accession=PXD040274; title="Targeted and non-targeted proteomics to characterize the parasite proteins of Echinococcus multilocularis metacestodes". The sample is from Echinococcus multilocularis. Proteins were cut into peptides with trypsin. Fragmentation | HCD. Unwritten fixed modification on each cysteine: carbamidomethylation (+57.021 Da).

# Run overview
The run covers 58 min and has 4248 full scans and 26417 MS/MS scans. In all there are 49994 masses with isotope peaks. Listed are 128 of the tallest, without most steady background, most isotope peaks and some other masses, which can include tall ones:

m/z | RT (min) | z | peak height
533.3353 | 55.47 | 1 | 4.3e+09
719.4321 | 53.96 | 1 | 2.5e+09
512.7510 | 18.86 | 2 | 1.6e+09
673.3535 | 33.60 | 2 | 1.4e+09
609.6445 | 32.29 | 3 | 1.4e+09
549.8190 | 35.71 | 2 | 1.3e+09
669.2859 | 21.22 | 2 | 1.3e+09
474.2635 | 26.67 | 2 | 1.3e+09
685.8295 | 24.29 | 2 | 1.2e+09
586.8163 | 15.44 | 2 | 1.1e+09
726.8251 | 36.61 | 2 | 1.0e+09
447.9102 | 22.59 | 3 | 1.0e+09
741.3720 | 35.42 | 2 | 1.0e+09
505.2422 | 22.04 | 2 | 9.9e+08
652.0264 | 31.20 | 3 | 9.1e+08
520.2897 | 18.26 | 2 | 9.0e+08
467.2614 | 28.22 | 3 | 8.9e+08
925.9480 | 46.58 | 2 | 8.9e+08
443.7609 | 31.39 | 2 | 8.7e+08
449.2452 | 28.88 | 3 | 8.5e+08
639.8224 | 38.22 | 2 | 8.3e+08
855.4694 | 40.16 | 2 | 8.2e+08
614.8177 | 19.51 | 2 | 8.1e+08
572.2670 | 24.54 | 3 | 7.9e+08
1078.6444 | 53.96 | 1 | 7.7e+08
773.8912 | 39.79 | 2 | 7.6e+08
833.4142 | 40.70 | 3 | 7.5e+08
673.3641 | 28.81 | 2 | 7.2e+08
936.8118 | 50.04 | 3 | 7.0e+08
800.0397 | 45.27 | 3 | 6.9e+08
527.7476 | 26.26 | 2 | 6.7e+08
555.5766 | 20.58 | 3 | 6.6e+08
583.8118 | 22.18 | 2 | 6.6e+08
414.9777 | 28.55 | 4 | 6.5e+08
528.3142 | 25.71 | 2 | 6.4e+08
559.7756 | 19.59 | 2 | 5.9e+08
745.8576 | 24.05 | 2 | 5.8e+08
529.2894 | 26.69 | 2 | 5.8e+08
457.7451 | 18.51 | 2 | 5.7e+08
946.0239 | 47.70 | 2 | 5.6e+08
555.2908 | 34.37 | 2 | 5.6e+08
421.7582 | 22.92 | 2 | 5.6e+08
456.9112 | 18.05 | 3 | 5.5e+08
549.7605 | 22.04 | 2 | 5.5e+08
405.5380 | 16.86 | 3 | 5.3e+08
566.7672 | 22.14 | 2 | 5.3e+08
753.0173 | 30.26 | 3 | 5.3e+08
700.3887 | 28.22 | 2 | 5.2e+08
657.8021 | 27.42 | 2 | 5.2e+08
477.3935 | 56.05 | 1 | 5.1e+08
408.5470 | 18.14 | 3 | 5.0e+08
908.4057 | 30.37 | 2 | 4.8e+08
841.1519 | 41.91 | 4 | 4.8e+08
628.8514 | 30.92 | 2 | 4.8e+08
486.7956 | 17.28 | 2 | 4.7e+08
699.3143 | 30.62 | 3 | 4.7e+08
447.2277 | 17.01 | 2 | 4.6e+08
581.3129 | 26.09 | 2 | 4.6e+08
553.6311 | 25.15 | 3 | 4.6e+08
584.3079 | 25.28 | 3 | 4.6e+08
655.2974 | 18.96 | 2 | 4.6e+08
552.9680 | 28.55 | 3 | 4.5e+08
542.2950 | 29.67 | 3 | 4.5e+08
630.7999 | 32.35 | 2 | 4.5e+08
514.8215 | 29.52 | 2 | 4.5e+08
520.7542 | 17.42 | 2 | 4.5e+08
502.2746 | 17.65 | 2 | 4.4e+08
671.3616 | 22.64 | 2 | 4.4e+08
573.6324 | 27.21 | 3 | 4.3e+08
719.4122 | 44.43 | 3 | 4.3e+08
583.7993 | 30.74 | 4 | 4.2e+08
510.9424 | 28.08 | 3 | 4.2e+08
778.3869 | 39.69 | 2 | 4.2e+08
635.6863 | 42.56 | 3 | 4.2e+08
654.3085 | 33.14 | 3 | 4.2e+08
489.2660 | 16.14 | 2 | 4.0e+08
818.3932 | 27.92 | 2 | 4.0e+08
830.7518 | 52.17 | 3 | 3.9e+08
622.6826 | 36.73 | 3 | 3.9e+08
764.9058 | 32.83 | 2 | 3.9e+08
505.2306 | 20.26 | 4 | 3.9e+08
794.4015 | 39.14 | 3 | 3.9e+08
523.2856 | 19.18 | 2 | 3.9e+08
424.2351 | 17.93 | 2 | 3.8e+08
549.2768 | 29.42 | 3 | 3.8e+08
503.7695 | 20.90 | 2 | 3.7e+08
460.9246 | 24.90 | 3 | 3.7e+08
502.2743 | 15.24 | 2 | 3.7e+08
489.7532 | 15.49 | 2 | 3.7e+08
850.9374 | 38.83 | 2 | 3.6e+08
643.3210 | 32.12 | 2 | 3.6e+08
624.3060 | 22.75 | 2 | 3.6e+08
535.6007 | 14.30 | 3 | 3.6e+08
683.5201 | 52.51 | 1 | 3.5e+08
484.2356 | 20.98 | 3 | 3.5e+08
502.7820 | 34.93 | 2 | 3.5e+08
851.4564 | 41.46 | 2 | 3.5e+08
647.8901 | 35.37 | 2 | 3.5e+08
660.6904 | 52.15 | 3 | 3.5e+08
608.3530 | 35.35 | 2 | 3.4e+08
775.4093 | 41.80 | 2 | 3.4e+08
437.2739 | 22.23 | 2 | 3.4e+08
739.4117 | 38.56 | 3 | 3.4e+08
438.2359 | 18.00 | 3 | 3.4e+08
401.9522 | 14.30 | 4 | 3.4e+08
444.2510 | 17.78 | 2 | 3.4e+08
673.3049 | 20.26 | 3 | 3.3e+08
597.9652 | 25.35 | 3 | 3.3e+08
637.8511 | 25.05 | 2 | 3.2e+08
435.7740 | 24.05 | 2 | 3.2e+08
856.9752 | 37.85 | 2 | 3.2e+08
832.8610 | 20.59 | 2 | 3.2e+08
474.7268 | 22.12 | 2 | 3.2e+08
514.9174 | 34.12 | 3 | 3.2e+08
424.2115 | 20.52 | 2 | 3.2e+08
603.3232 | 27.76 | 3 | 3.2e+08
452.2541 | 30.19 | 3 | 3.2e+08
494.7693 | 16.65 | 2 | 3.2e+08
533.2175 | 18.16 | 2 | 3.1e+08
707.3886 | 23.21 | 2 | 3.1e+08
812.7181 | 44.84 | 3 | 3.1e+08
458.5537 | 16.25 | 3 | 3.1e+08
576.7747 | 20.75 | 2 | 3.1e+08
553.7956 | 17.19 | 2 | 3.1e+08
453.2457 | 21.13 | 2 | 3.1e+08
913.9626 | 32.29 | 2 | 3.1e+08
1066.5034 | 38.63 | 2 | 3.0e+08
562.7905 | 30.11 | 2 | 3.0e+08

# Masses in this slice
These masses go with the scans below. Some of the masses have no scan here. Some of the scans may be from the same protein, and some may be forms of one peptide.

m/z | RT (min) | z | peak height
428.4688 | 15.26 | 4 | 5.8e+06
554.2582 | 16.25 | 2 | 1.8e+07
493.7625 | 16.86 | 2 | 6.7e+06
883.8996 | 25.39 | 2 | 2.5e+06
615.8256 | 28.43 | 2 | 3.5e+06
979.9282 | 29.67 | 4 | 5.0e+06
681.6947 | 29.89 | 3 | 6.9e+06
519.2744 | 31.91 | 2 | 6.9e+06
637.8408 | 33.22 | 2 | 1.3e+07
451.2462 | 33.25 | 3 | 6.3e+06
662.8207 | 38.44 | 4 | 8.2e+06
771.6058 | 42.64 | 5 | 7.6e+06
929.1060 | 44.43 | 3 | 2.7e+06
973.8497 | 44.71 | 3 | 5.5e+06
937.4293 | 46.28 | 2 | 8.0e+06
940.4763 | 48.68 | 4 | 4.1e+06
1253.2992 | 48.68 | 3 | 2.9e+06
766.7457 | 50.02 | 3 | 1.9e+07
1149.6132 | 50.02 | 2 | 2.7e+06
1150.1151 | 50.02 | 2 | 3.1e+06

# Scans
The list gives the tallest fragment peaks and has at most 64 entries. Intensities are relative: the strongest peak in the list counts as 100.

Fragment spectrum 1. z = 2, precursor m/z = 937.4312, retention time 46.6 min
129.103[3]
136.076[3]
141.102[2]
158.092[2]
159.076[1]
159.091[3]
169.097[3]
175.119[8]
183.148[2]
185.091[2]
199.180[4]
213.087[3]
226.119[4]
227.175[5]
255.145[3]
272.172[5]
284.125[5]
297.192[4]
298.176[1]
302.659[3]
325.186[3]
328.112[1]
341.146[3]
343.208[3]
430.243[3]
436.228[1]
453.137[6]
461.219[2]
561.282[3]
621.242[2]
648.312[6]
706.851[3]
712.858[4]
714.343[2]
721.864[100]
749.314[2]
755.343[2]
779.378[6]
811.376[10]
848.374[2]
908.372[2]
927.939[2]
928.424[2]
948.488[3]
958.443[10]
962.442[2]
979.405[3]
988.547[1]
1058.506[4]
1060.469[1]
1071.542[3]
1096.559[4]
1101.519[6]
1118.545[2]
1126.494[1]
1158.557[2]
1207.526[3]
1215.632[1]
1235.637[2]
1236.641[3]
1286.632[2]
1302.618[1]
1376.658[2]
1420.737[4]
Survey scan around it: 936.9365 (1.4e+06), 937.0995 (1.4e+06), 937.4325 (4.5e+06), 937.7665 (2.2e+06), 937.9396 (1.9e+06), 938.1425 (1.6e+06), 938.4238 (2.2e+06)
Fragment assignments: {"y_1-H2O": 129.103, "imm(W)": 159.091, "a_2": 199.180, "b_2": 227.175, "y_4": 461.219, "y_5": 621.242, "y_7": 908.372, "precursor-H2O^2": 928.424, "y_8": 979.405, "y_9": 1126.494}
Candidate: LLVCDFFATWCGPCK
Estimated confidence: 0.90

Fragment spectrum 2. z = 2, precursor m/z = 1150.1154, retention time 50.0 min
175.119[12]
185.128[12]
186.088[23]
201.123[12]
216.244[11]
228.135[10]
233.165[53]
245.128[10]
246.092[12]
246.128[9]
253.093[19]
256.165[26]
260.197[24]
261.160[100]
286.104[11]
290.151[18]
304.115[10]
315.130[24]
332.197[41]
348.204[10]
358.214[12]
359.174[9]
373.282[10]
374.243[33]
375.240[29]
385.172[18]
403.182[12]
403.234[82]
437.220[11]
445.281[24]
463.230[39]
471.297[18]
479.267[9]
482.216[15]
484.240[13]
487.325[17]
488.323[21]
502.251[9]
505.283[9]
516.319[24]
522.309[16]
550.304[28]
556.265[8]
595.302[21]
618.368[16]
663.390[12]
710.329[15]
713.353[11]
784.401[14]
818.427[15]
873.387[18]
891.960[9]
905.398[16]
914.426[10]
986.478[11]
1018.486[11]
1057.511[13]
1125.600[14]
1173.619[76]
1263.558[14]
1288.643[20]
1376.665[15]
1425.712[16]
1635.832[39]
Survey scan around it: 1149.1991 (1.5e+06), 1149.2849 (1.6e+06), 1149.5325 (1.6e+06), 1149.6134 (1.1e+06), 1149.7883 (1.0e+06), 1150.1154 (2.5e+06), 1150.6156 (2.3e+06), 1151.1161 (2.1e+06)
Fragment assignments: {"IA internal": 185.128, "NL internal": 228.135, "a_2": 233.165, "FP internal": 245.128, "MN internal": 246.092, "HD internal": 253.093, "IAA internal": 256.165, "y_2": 260.197, "b_2": 261.160, "AAF internal": 290.151, "FIA internal": 332.197, "PLH internal": 348.204, "FPL internal": 358.214, "LMN internal": 359.174, "y_3": 373.282, "b_3": 374.243, "FIAA internal": 403.234, "b_4": 445.281, "PLHD internal": 463.230, "y_4": 487.325, "a_5": 488.323, "b_5": 516.319, "PSEEL internal": 556.265, "y_5": 618.368, "b_6": 663.390, "y_12^2": 713.353, "b_14^2": 784.401, "y_14^2": 818.427, "y_15^2": 891.960, "b_10": 1125.600, "y_10": 1173.619, "y_11": 1288.643, "y_12": 1425.712, "y_14": 1635.832}
Candidate: IFIAAFPLHDPSEELMNLLK isolated at M+1
Estimated confidence: 0.99

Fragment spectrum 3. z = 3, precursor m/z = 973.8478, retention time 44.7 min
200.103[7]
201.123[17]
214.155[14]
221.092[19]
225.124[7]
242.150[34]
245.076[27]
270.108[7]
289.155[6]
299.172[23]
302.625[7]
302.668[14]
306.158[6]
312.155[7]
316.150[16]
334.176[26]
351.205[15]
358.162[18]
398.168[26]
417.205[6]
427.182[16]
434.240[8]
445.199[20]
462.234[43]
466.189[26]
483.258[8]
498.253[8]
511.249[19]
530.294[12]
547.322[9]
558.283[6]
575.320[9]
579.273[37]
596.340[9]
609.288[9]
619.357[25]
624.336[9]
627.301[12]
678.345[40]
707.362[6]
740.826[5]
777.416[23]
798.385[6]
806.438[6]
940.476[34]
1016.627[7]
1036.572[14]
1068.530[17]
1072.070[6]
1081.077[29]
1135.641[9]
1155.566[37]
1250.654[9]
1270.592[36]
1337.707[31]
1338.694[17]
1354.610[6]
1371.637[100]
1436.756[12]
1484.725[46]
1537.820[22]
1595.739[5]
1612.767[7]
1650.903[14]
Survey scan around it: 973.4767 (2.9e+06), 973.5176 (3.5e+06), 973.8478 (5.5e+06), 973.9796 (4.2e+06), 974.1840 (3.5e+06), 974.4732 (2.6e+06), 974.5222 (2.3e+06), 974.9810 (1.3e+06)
Fragment assignments: {"b_2": 201.123, "PDG internal": 270.108, "GQI internal": 299.172, "b_3": 316.150, "LDE internal": 358.162, "PDGQ internal": 398.168, "b_4-H2O": 427.182, "b_4": 445.199, "PDGQI internal": 511.249, "b_5": 558.283, "y_5": 619.357, "PDGQIL internal": 624.336, "b_6-H2O": 627.301, "y_9": 1036.572, "y_20-H2O^2": 1072.070, "y_20^2": 1081.077, "y_10": 1135.641, "b_11": 1155.566, "y_11": 1250.654, "y_12": 1337.707, "y_13": 1436.756, "y_14": 1537.820, "y_15": 1650.903}
Candidate: SLDELSLPDGQILTVSDVTTSKPLSFR isolated at M+1
Estimated confidence: 0.99

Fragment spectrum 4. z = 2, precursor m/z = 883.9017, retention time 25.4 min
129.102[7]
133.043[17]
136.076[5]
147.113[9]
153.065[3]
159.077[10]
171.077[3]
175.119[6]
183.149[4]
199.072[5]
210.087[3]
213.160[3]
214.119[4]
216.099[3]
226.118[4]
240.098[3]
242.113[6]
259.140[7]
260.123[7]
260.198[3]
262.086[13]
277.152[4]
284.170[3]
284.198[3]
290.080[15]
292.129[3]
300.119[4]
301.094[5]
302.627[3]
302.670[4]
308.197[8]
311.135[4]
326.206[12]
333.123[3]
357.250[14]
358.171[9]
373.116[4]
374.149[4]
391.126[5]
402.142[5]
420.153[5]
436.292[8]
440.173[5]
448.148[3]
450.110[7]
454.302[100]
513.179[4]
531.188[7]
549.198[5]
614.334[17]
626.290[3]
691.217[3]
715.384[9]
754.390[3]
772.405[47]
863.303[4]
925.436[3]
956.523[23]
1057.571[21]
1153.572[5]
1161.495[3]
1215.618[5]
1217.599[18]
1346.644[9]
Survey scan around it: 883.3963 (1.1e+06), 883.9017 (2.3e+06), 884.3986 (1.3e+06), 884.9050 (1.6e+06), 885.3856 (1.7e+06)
Fragment assignments: {"y_1-H2O": 129.102, "imm(C(cam))": 133.043, "y_1": 147.113, "b_2": 159.077, "b_3-H2O": 242.113, "b_3": 260.123, "y_2": 260.198, "TC internal": 262.086, "CE internal": 290.080, "PPI internal": 308.197, "CTA internal": 333.123, "y_3": 357.250, "TCE-H2O internal": 373.116, "TCE internal": 391.126, "b_4-H2O": 402.142, "b_4": 420.153, "y_4-H2O": 436.292, "GTCE internal": 448.148, "CEC internal": 450.110, "y_4": 454.302, "b_5-H2O": 531.188, "b_5": 549.198, "y_5": 614.334, "b_6-H2O": 691.217, "y_6": 715.384, "y_7-H2O": 754.390, "y_7": 772.405, "b_8-H2O": 863.303, "y_9": 956.523, "y_10": 1057.571, "y_11": 1217.599, "y_12": 1346.644}
Candidate: TGTCECTALGTCPPIK isolated at M+1
Estimated confidence: 0.99

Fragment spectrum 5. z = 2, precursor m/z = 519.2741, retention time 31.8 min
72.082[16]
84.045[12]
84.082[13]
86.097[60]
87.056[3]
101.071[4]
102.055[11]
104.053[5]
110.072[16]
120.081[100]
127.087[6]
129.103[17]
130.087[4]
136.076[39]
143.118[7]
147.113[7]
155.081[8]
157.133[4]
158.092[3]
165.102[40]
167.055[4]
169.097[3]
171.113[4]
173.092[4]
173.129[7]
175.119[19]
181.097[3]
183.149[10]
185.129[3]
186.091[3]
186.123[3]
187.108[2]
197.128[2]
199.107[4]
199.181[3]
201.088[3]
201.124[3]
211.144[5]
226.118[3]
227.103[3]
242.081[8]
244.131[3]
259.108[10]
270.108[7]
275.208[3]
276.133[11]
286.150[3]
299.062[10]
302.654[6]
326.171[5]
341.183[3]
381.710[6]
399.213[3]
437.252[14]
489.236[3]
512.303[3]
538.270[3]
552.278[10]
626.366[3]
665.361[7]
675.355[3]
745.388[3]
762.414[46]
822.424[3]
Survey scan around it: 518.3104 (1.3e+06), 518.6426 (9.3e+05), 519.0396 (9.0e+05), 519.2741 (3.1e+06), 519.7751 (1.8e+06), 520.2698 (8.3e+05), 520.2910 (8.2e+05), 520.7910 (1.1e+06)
Fragment assignments: {"imm(V)": 72.082, "imm(Q-NH3)": 84.045, "imm(L/I)": 86.097, "imm(Q)": 101.071, "imm(F)": 120.081, "imm(Y)": 136.076, "y_1-NH3": 158.092, "y_1": 175.119, "PL-CO internal": 183.149, "PL internal": 211.144, "QP internal": 226.118, "b_2-NH3": 259.108, "b_2": 276.133, "PLD internal": 326.171, "y_6^2": 381.710, "y_3": 437.252, "PLDY internal": 489.236, "y_4": 552.278, "y_5": 665.361, "y_6-NH3": 745.388, "y_6": 762.414}
Candidate: FQPLDYVR
Estimated confidence: 0.99

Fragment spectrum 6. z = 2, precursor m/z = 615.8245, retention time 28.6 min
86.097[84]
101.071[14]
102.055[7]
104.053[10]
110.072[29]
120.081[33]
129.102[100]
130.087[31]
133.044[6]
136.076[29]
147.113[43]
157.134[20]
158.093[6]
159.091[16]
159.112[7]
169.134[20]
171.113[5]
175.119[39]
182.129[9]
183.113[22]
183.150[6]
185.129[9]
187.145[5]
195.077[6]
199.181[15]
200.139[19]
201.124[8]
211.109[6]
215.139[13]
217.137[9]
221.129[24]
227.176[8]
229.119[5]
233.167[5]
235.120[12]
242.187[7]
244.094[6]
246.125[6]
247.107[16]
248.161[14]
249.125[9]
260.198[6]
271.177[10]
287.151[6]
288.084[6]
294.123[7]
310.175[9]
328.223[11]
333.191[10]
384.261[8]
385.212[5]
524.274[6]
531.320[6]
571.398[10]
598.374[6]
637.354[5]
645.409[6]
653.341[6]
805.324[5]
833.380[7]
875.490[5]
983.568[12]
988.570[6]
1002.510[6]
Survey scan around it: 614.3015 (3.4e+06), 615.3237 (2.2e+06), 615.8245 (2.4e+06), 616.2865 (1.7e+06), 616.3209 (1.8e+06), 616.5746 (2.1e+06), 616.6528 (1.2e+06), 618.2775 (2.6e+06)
Fragment assignments: {"imm(L/I)": 86.097, "a_1": 101.071, "imm(E)": 102.055, "y_1-H2O": 129.102, "y_1-NH3": 130.087, "y_1": 147.113, "a_2": 200.139, "b_2-NH3": 211.109, "y_2-H2O": 242.187, "GDA internal": 244.094, "y_2": 260.198, "DGD internal": 288.084, "y_4-H2O": 384.261, "y_5": 531.320, "y_10": 1002.510}
Candidate: QVDGDALEAAIK isolated at M+1
Estimated confidence: 0.75
Not ruled out: other 0.25

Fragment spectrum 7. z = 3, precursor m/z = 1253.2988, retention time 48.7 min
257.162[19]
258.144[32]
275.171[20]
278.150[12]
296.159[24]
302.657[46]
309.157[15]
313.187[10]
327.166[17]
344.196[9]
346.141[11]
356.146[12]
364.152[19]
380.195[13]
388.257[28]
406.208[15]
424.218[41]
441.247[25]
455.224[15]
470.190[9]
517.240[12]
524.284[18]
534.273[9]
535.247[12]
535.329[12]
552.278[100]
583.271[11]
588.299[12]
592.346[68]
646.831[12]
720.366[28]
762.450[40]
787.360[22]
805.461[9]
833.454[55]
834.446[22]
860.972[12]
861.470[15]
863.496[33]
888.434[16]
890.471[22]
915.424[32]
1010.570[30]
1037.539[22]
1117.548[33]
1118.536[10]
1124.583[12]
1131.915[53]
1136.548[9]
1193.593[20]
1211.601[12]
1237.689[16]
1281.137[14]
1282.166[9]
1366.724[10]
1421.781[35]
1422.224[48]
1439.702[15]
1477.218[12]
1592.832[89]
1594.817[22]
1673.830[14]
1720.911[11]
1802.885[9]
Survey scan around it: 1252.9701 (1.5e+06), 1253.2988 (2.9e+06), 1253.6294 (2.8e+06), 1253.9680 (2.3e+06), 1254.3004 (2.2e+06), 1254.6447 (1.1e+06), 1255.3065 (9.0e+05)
Fragment assignments: {"y_2-H2O": 257.162, "y_2-NH3": 258.144, "y_2": 275.171, "PPT-H2O internal": 278.150, "PPT internal": 296.159, "PTQ-H2O internal": 309.157, "PTQ internal": 327.166, "b_3-H2O": 346.141, "PEE internal": 356.146, "b_3": 364.152, "y_3": 388.257, "PPTQ internal": 424.218, "PTQQ internal": 455.224, "PEEN internal": 470.190, "y_4": 535.329, "PPTQQ internal": 552.278, "PEENL internal": 583.271, "y_5": 592.346, "y_7": 762.450, "b_7": 787.360, "y_15^2": 860.972, "y_15^2 M+1": 861.470, "y_8": 863.496, "b_8": 915.424, "y_9": 1010.570, "y_31^3": 1131.915, "y_11": 1237.689, "y_23^2": 1281.137, "y_12": 1366.724, "y_14": 1592.832, "b_16": 1673.830, "y_15": 1720.911, "b_17": 1802.885}
Candidate: SFEPPTQQPAIGFSSVESFKPEENLFTGIGFLQK isolated at M+1
Estimated confidence: 0.99

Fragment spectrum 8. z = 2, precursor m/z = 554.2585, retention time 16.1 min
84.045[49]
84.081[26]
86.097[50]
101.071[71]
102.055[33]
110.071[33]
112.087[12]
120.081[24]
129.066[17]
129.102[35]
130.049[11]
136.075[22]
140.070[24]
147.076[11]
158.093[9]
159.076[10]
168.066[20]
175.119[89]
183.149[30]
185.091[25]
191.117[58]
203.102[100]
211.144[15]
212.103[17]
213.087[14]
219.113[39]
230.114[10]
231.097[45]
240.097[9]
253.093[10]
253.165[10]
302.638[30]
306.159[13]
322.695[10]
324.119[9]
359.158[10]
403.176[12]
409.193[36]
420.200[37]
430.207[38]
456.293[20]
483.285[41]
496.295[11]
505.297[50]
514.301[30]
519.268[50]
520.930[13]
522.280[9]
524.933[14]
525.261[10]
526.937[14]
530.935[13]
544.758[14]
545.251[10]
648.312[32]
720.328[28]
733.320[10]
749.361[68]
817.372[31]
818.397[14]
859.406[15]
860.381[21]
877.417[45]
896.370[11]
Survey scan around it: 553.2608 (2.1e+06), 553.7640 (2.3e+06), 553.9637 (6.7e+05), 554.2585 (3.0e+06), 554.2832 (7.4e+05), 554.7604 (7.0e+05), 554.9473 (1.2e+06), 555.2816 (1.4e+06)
Fragment assignments: {"imm(E-H2O)": 84.045, "imm(Q)": 101.071, "imm(E)": 102.055, "imm(R-NH3)": 112.087, "y_1-NH3": 158.093, "y_1": 175.119, "a_2": 203.102, "b_2-H2O": 213.087, "b_2": 231.097, "y_2": 306.159, "b_3": 359.158, "y_3-NH3": 403.176, "y_3": 420.200, "y_7-H2O^2": 430.207, "y_4": 519.268, "precursor-H2O^2": 545.251, "y_5": 648.312, "y_6": 749.361, "y_7-H2O": 859.406, "y_7": 877.417}
Candidate: TEQTEVNMR
Estimated confidence: 0.99

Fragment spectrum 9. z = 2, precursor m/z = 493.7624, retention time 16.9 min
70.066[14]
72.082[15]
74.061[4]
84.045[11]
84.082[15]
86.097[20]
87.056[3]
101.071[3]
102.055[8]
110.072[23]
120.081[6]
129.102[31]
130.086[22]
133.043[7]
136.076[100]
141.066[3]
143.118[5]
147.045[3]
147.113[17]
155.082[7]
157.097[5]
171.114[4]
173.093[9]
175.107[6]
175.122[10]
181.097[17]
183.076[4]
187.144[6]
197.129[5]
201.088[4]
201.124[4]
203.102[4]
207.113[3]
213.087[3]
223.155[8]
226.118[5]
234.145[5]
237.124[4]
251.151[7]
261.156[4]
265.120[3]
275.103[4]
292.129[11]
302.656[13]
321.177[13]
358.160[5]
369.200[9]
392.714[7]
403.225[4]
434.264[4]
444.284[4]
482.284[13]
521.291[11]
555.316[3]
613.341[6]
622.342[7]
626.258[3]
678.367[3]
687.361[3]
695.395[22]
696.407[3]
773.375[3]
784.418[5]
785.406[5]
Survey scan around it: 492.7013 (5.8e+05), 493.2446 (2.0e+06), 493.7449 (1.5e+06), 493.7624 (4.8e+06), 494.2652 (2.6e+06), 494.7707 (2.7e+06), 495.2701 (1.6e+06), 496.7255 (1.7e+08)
Fragment assignments: {"imm(V)": 72.082, "imm(Q-NH3)": 84.045, "imm(L/I)": 86.097, "imm(N)": 87.056, "imm(Q)": 101.071, "imm(H)": 110.072, "imm(Y)": 136.076, "b_2-NH3": 275.103, "b_2": 292.129, "y_3": 369.200, "y_4": 482.284, "y_6-NH3": 678.367, "y_6": 695.395}
Candidate: YQNVLGHR
Estimated confidence: 0.99
Probable co-eluting peptide: EAYTSISSK, charge 2, m/z 493.25; its peaks: y_1 147.113, b_2 201.088, y_2 234.145, y_3 321.177, y_4 434.264, y_5 521.291, y_6 622.342, y_7 785.406

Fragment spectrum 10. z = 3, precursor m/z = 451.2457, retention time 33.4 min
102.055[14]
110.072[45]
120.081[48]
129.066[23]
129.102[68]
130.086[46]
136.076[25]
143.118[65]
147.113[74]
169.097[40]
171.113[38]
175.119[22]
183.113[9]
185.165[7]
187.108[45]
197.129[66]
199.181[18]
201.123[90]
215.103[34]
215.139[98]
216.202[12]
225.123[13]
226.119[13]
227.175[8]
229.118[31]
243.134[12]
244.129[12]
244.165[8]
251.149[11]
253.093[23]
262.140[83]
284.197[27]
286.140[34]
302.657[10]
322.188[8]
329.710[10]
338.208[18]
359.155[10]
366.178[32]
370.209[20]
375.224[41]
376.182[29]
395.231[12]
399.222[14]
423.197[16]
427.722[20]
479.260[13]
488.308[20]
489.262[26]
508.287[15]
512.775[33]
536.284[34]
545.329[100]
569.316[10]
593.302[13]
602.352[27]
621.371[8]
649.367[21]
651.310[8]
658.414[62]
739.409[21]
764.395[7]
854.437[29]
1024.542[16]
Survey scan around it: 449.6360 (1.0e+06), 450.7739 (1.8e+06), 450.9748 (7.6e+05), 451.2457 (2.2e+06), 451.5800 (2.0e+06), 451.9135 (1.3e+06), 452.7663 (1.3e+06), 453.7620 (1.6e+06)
Fragment assignments: {"imm(H)": 110.072, "y_1-H2O": 129.102, "y_1-NH3": 130.086, "y_1": 147.113, "a_2": 187.108, "b_2": 215.103, "y_2-H2O": 244.129, "y_2": 262.140, "LGI internal": 284.197, "DLG internal": 286.140, "y_3-NH3": 359.155, "IDH internal": 366.178, "y_6^2": 370.209, "y_3": 376.182, "DLGI internal": 399.222, "GIDH internal": 423.197, "y_7^2": 427.722, "IDHL internal": 479.260, "y_4": 489.262, "y_9^2": 512.775, "y_10^2": 569.316, "y_5": 602.352, "y_6": 739.409, "y_7": 854.437, "y_9": 1024.542}
Candidate: VDLGIDHLINDK
Estimated confidence: 0.99
Probable co-eluting peptide: EILGLLDK, charge 2, m/z 450.77; its peaks: b_2 243.134, y_3 375.224, y_4 488.308, y_5 545.329, y_6 658.414

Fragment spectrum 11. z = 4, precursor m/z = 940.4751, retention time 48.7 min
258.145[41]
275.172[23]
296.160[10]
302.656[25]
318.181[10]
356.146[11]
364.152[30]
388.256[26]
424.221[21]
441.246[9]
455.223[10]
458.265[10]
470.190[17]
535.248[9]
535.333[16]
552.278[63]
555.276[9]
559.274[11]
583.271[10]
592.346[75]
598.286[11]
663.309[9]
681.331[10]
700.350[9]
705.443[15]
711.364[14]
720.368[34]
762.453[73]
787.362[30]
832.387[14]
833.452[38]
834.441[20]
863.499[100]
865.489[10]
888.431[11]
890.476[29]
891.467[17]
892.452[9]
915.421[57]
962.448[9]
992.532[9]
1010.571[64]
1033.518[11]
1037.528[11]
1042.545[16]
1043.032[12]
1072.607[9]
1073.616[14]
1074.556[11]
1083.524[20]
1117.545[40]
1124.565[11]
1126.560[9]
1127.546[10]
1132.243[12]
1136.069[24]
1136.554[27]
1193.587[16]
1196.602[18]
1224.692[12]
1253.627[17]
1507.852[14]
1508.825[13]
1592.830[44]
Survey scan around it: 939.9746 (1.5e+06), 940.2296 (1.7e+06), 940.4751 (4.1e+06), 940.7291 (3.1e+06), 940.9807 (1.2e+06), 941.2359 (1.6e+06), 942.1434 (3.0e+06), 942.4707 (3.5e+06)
Fragment assignments: {"y_2-NH3": 258.145, "y_2": 275.172, "PPT internal": 296.160, "IGF internal": 318.181, "PEE internal": 356.146, "b_3": 364.152, "y_3": 388.256, "PPTQ internal": 424.221, "PTQQ internal": 455.223, "PEEN internal": 470.190, "y_4": 535.333, "PPTQQ internal": 552.278, "PEENL internal": 583.271, "y_5": 592.346, "y_6": 705.443, "y_7": 762.453, "b_7": 787.362, "y_8": 863.499, "b_8": 915.421, "y_9": 1010.571, "y_28^3": 1033.518, "y_18^2": 1042.545, "b_10": 1083.524, "b_11": 1196.602, "b_12": 1253.627, "y_14": 1592.830}
Candidate: SFEPPTQQPAIGFSSVESFKPEENLFTGIGFLQK isolated at M+2
Estimated confidence: 0.95

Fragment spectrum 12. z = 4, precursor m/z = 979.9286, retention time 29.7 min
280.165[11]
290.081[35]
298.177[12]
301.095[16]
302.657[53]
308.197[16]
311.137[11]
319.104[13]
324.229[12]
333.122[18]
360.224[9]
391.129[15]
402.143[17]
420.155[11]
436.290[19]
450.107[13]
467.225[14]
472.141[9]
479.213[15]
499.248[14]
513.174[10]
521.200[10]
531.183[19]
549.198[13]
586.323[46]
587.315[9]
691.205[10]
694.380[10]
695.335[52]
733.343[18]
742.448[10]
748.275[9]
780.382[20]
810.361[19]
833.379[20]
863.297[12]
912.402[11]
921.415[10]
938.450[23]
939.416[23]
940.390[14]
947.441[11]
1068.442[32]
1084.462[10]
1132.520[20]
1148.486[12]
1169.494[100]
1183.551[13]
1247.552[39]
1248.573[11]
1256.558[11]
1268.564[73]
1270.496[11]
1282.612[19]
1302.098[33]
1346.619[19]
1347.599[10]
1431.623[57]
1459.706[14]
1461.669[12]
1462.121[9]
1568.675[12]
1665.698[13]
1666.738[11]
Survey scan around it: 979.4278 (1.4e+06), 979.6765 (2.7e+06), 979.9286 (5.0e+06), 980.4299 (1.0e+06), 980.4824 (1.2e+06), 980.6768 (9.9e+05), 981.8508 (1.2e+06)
Fragment assignments: {"CE internal": 290.081, "GTC-H2O internal": 301.095, "PPI internal": 308.197, "GTC internal": 319.104, "CTA internal": 333.122, "TCE internal": 391.129, "b_4-H2O": 402.143, "b_4": 420.155, "PPIK internal": 436.290, "CEC internal": 450.107, "y_3": 467.225, "a_5": 521.200, "b_5-H2O": 531.183, "b_5": 549.198, "b_6-H2O": 691.205, "y_5": 695.335, "y_6": 810.361, "y_13^2": 833.379, "b_8-H2O": 863.297, "y_15^2": 912.402, "y_7": 939.416, "y_8": 1068.442, "y_19^2": 1084.462, "y_20^2": 1148.486, "y_9": 1169.494, "y_10": 1268.564, "y_23^2": 1302.098, "y_11": 1431.623, "y_12": 1568.675}
Candidate: TGTCECTALGTCPPIKGGDDASPHYVTEEDVEYER isolated at M+2
Estimated confidence: 0.98

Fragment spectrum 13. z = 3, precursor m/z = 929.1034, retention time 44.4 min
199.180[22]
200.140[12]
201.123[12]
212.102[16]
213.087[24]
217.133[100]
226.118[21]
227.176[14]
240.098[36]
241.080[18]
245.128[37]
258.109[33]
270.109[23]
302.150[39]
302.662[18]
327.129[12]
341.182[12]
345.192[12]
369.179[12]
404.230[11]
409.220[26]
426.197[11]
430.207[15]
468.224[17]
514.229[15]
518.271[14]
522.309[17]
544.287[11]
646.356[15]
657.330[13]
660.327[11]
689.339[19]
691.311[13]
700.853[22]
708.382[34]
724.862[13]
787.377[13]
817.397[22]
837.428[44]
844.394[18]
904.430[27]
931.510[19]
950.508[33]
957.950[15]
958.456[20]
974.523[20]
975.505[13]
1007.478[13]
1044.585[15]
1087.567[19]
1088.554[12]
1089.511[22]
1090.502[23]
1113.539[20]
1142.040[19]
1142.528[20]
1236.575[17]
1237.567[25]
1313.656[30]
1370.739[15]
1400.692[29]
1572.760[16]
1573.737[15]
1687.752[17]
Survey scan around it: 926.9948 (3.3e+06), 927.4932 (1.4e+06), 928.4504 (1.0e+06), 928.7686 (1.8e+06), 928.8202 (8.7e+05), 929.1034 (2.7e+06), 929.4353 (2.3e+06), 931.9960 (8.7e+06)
Fragment assignments: {"b_2-H2O": 240.098, "b_2-NH3": 241.080, "y_2-NH3": 245.128, "b_2": 258.109, "GPD internal": 270.109, "PFG internal": 302.150, "GPDV internal": 369.179, "y_3": 409.220, "PDVN internal": 426.197, "QPFG internal": 430.207, "PFGPD internal": 514.229, "y_4": 522.309, "y_8^2": 544.287, "y_10^2": 657.330, "y_11^2": 700.853, "y_5": 708.382, "y_6": 837.428, "y_14^2": 844.394, "y_7": 950.508, "y_16^2": 957.950, "y_16^2 M+1": 958.456, "y_17^2": 1007.478, "y_8": 1087.567, "y_19^2": 1113.539, "y_20^2": 1142.040, "y_10": 1313.656, "y_11": 1400.692, "y_13": 1572.760, "y_14": 1687.752}
Candidate: EQPFGPDVNIDGDSPEHLEWIFSR isolated at M+1
Estimated confidence: 0.99

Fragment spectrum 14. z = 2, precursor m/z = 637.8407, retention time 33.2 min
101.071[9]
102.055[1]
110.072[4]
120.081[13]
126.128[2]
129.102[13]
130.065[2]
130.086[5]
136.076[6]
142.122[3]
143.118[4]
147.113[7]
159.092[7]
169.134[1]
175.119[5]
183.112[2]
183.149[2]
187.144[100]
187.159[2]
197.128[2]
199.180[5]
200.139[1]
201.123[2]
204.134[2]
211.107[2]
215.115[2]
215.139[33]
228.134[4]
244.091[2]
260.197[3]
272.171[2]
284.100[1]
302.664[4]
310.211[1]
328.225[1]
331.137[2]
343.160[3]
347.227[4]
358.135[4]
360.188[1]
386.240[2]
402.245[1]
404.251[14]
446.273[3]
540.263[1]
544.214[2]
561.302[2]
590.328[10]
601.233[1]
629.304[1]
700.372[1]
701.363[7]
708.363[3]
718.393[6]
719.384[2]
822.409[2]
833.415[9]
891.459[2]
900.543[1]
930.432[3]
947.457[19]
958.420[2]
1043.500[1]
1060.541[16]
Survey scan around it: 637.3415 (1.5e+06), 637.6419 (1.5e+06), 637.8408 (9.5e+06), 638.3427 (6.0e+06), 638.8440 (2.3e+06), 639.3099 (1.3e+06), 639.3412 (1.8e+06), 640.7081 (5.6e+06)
Fragment assignments: {"imm(Q)": 101.071, "y_1-H2O": 129.102, "y_1-NH3": 130.086, "y_1": 147.113, "imm(W)": 159.092, "SL-H2O internal": 183.112, "a_2": 187.144, "b_2-H2O": 197.128, "LN-CO internal": 200.139, "SL internal": 201.123, "b_2": 215.139, "LN internal": 228.134, "DQ internal": 244.091, "y_2": 260.197, "b_3-H2O": 310.211, "b_3": 328.225, "WGS internal": 331.137, "LND internal": 343.160, "y_3": 347.227, "NDQ internal": 358.135, "y_4-H2O": 386.240, "y_4": 404.251, "b_5-NH3": 540.263, "NDQW internal": 544.214, "y_5": 590.328, "y_6-H2O": 700.372, "y_6-NH3": 701.363, "y_6": 718.393, "y_7": 833.415, "y_8-NH3": 930.432, "y_8": 947.457, "y_9": 1060.541}
Candidate: TLLNDQWGSLK
Estimated confidence: 0.99

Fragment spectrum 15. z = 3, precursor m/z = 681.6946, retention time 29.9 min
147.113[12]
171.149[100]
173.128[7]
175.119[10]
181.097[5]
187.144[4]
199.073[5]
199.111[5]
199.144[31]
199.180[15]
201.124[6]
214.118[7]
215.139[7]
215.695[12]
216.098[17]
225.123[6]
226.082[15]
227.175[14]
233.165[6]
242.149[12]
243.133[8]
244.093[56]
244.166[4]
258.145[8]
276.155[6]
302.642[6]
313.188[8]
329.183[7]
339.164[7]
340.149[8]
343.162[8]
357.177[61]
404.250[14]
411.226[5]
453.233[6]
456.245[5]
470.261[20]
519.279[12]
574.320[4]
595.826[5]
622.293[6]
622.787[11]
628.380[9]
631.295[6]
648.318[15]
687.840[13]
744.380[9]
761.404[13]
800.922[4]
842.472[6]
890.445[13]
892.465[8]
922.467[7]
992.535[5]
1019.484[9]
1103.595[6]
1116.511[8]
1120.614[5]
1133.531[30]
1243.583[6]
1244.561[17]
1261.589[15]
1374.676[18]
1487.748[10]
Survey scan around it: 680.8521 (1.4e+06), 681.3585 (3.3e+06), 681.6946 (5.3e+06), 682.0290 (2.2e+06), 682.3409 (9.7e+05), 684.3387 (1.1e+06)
Fragment assignments: {"y_1": 147.113, "a_2": 171.149, "b_2": 199.144, "LL-CO internal": 199.180, "VN internal": 214.118, "EL-CO internal": 215.139, "NE-CO internal": 216.098, "EL-H2O internal": 225.123, "NE-H2O internal": 226.082, "LL internal": 227.175, "LQ internal": 242.149, "EL internal": 243.133, "NE internal": 244.093, "y_2-H2O": 258.145, "y_2": 276.155, "b_3": 313.188, "NEL-H2O internal": 339.164, "VNE internal": 343.162, "NEL internal": 357.177, "y_3": 404.250, "VNEL internal": 456.245, "NELL internal": 470.261, "y_4": 519.279, "y_10-H2O^2": 622.293, "y_10-NH3^2": 622.787, "y_10^2": 631.295, "y_5": 648.318, "y_11^2": 687.840, "y_12^2": 744.380, "y_6": 761.404, "y_13^2": 800.922, "y_7": 890.445, "y_15^2": 922.467, "y_8": 1019.484, "y_9-NH3": 1116.511, "y_9": 1133.531, "y_10-H2O": 1243.583, "y_10-NH3": 1244.561, "y_10": 1261.589, "y_11": 1374.676, "y_12": 1487.748}
Candidate: VVNELLLQNEEIEDKEK isolated at M+1
Estimated confidence: 0.99

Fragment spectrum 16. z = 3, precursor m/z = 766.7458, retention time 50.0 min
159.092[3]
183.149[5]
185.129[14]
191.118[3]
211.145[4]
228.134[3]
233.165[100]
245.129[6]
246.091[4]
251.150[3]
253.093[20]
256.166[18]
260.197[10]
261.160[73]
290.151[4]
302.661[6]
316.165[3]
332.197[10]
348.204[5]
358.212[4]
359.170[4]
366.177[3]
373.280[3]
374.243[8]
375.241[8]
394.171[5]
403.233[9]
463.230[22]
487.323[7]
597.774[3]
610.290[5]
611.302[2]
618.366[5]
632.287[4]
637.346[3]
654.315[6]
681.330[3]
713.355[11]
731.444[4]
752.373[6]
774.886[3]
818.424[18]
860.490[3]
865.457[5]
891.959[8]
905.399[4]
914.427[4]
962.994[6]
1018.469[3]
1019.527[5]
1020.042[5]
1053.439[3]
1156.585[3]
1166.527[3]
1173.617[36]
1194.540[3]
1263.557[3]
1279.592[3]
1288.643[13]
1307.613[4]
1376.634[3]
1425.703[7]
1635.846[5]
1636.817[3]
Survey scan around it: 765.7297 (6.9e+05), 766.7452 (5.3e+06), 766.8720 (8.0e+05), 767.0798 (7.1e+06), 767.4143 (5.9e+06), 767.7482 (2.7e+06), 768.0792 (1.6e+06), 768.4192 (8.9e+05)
Fragment assignments: {"PL-CO internal": 183.149, "IA internal": 185.129, "PL internal": 211.145, "NL internal": 228.134, "a_2": 233.165, "FP internal": 245.129, "MN internal": 246.091, "LH internal": 251.150, "HD internal": 253.093, "IAA internal": 256.166, "y_2": 260.197, "b_2": 261.160, "AAF internal": 290.151, "AFP internal": 316.165, "FIA internal": 332.197, "PLH internal": 348.204, "FPL internal": 358.212, "LHD internal": 366.177, "y_3": 373.280, "b_3": 374.243, "FIAA internal": 403.233, "PLHD internal": 463.230, "y_4": 487.323, "y_5": 618.366, "y_12^2": 713.355, "y_6": 731.444, "y_14^2": 818.424, "y_7": 860.490, "y_15^2": 891.959, "y_17^2": 962.994, "y_18^2": 1019.527, "y_10-NH3": 1156.585, "y_10": 1173.617, "y_11": 1288.643, "y_12": 1425.703, "y_14": 1635.846}
Candidate: IFIAAFPLHDPSEELMNLLK
Estimated confidence: 0.99

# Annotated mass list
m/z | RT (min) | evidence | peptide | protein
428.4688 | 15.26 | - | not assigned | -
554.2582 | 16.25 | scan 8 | TEQTEVNMR | Anoctamin (A0A087W085)
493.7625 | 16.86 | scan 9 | YQNVLGHR | Anoctamin (A0A087W085)
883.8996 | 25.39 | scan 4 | TGTCECTALGTCPPIK isolated at M+1 | Anoctamin (A0A087W085)
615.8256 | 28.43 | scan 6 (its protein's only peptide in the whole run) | QVDGDALEAAIK isolated at M+1 (uncertain) | Structural maintenance of chromosomes protein (A0A068Y8F2), if the peptide is right (rests on one peptide)
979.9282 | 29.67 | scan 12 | TGTCECTALGTCPPIKGGDDASPHYVTEEDVEYER isolated at M+2 | Anoctamin (A0A087W085)
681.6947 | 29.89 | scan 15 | VVNELLLQNEEIEDKEK isolated at M+1 | Anoctamin (A0A087W085)
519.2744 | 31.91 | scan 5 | FQPLDYVR | Anoctamin (A0A087W085)
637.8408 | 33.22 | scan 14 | TLLNDQWGSLK | Anoctamin (A0A087W085)
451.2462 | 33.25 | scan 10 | VDLGIDHLINDK | Anoctamin (A0A087W085)
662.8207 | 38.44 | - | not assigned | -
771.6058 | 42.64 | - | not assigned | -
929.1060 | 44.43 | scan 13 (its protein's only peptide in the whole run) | EQPFGPDVNIDGDSPEHLEWIFSR isolated at M+1 | NEDD8-activating enzyme E1 catalytic subunit (A0A068YI94) (rests on one peptide)
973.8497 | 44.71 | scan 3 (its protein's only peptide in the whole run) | SLDELSLPDGQILTVSDVTTSKPLSFR isolated at M+1 | NEDD8-activating enzyme E1 catalytic subunit (A0A068YI94) (rests on one peptide)
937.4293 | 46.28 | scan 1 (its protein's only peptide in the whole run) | LLVCDFFATWCGPCK | Structural maintenance of chromosomes protein (A0A068Y8F2) (rests on one peptide)
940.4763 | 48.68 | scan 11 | SFEPPTQQPAIGFSSVESFKPEENLFTGIGFLQK isolated at M+2 | Anoctamin (A0A087W085)
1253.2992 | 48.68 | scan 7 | SFEPPTQQPAIGFSSVESFKPEENLFTGIGFLQK isolated at M+1 | Anoctamin (A0A087W085)
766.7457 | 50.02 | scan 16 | IFIAAFPLHDPSEELMNLLK | Anoctamin (A0A087W085)
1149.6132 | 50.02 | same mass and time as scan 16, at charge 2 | IFIAAFPLHDPSEELMNLLK | Anoctamin (A0A087W085)
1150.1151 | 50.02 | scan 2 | IFIAAFPLHDPSEELMNLLK isolated at M+1 | Anoctamin (A0A087W085)

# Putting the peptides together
- Scans 2, 4, 5, 7, 8, 9, 10, 11, 12, 14, 15 and 16: 10 peptides of Anoctamin (EmuJ_000175600, A0A087W085). These scans cover residues 250-284, 301-332, 346-365, 370-377, 487-494 and 980-1030 of its 1030 residues.
- Scans 3 and 13: 2 peptides of NEDD8-activating enzyme E1 catalytic subunit (EmuJ_000970100, A0A068YI94). These scans cover residues 198-221 and 368-394 of its 401 residues.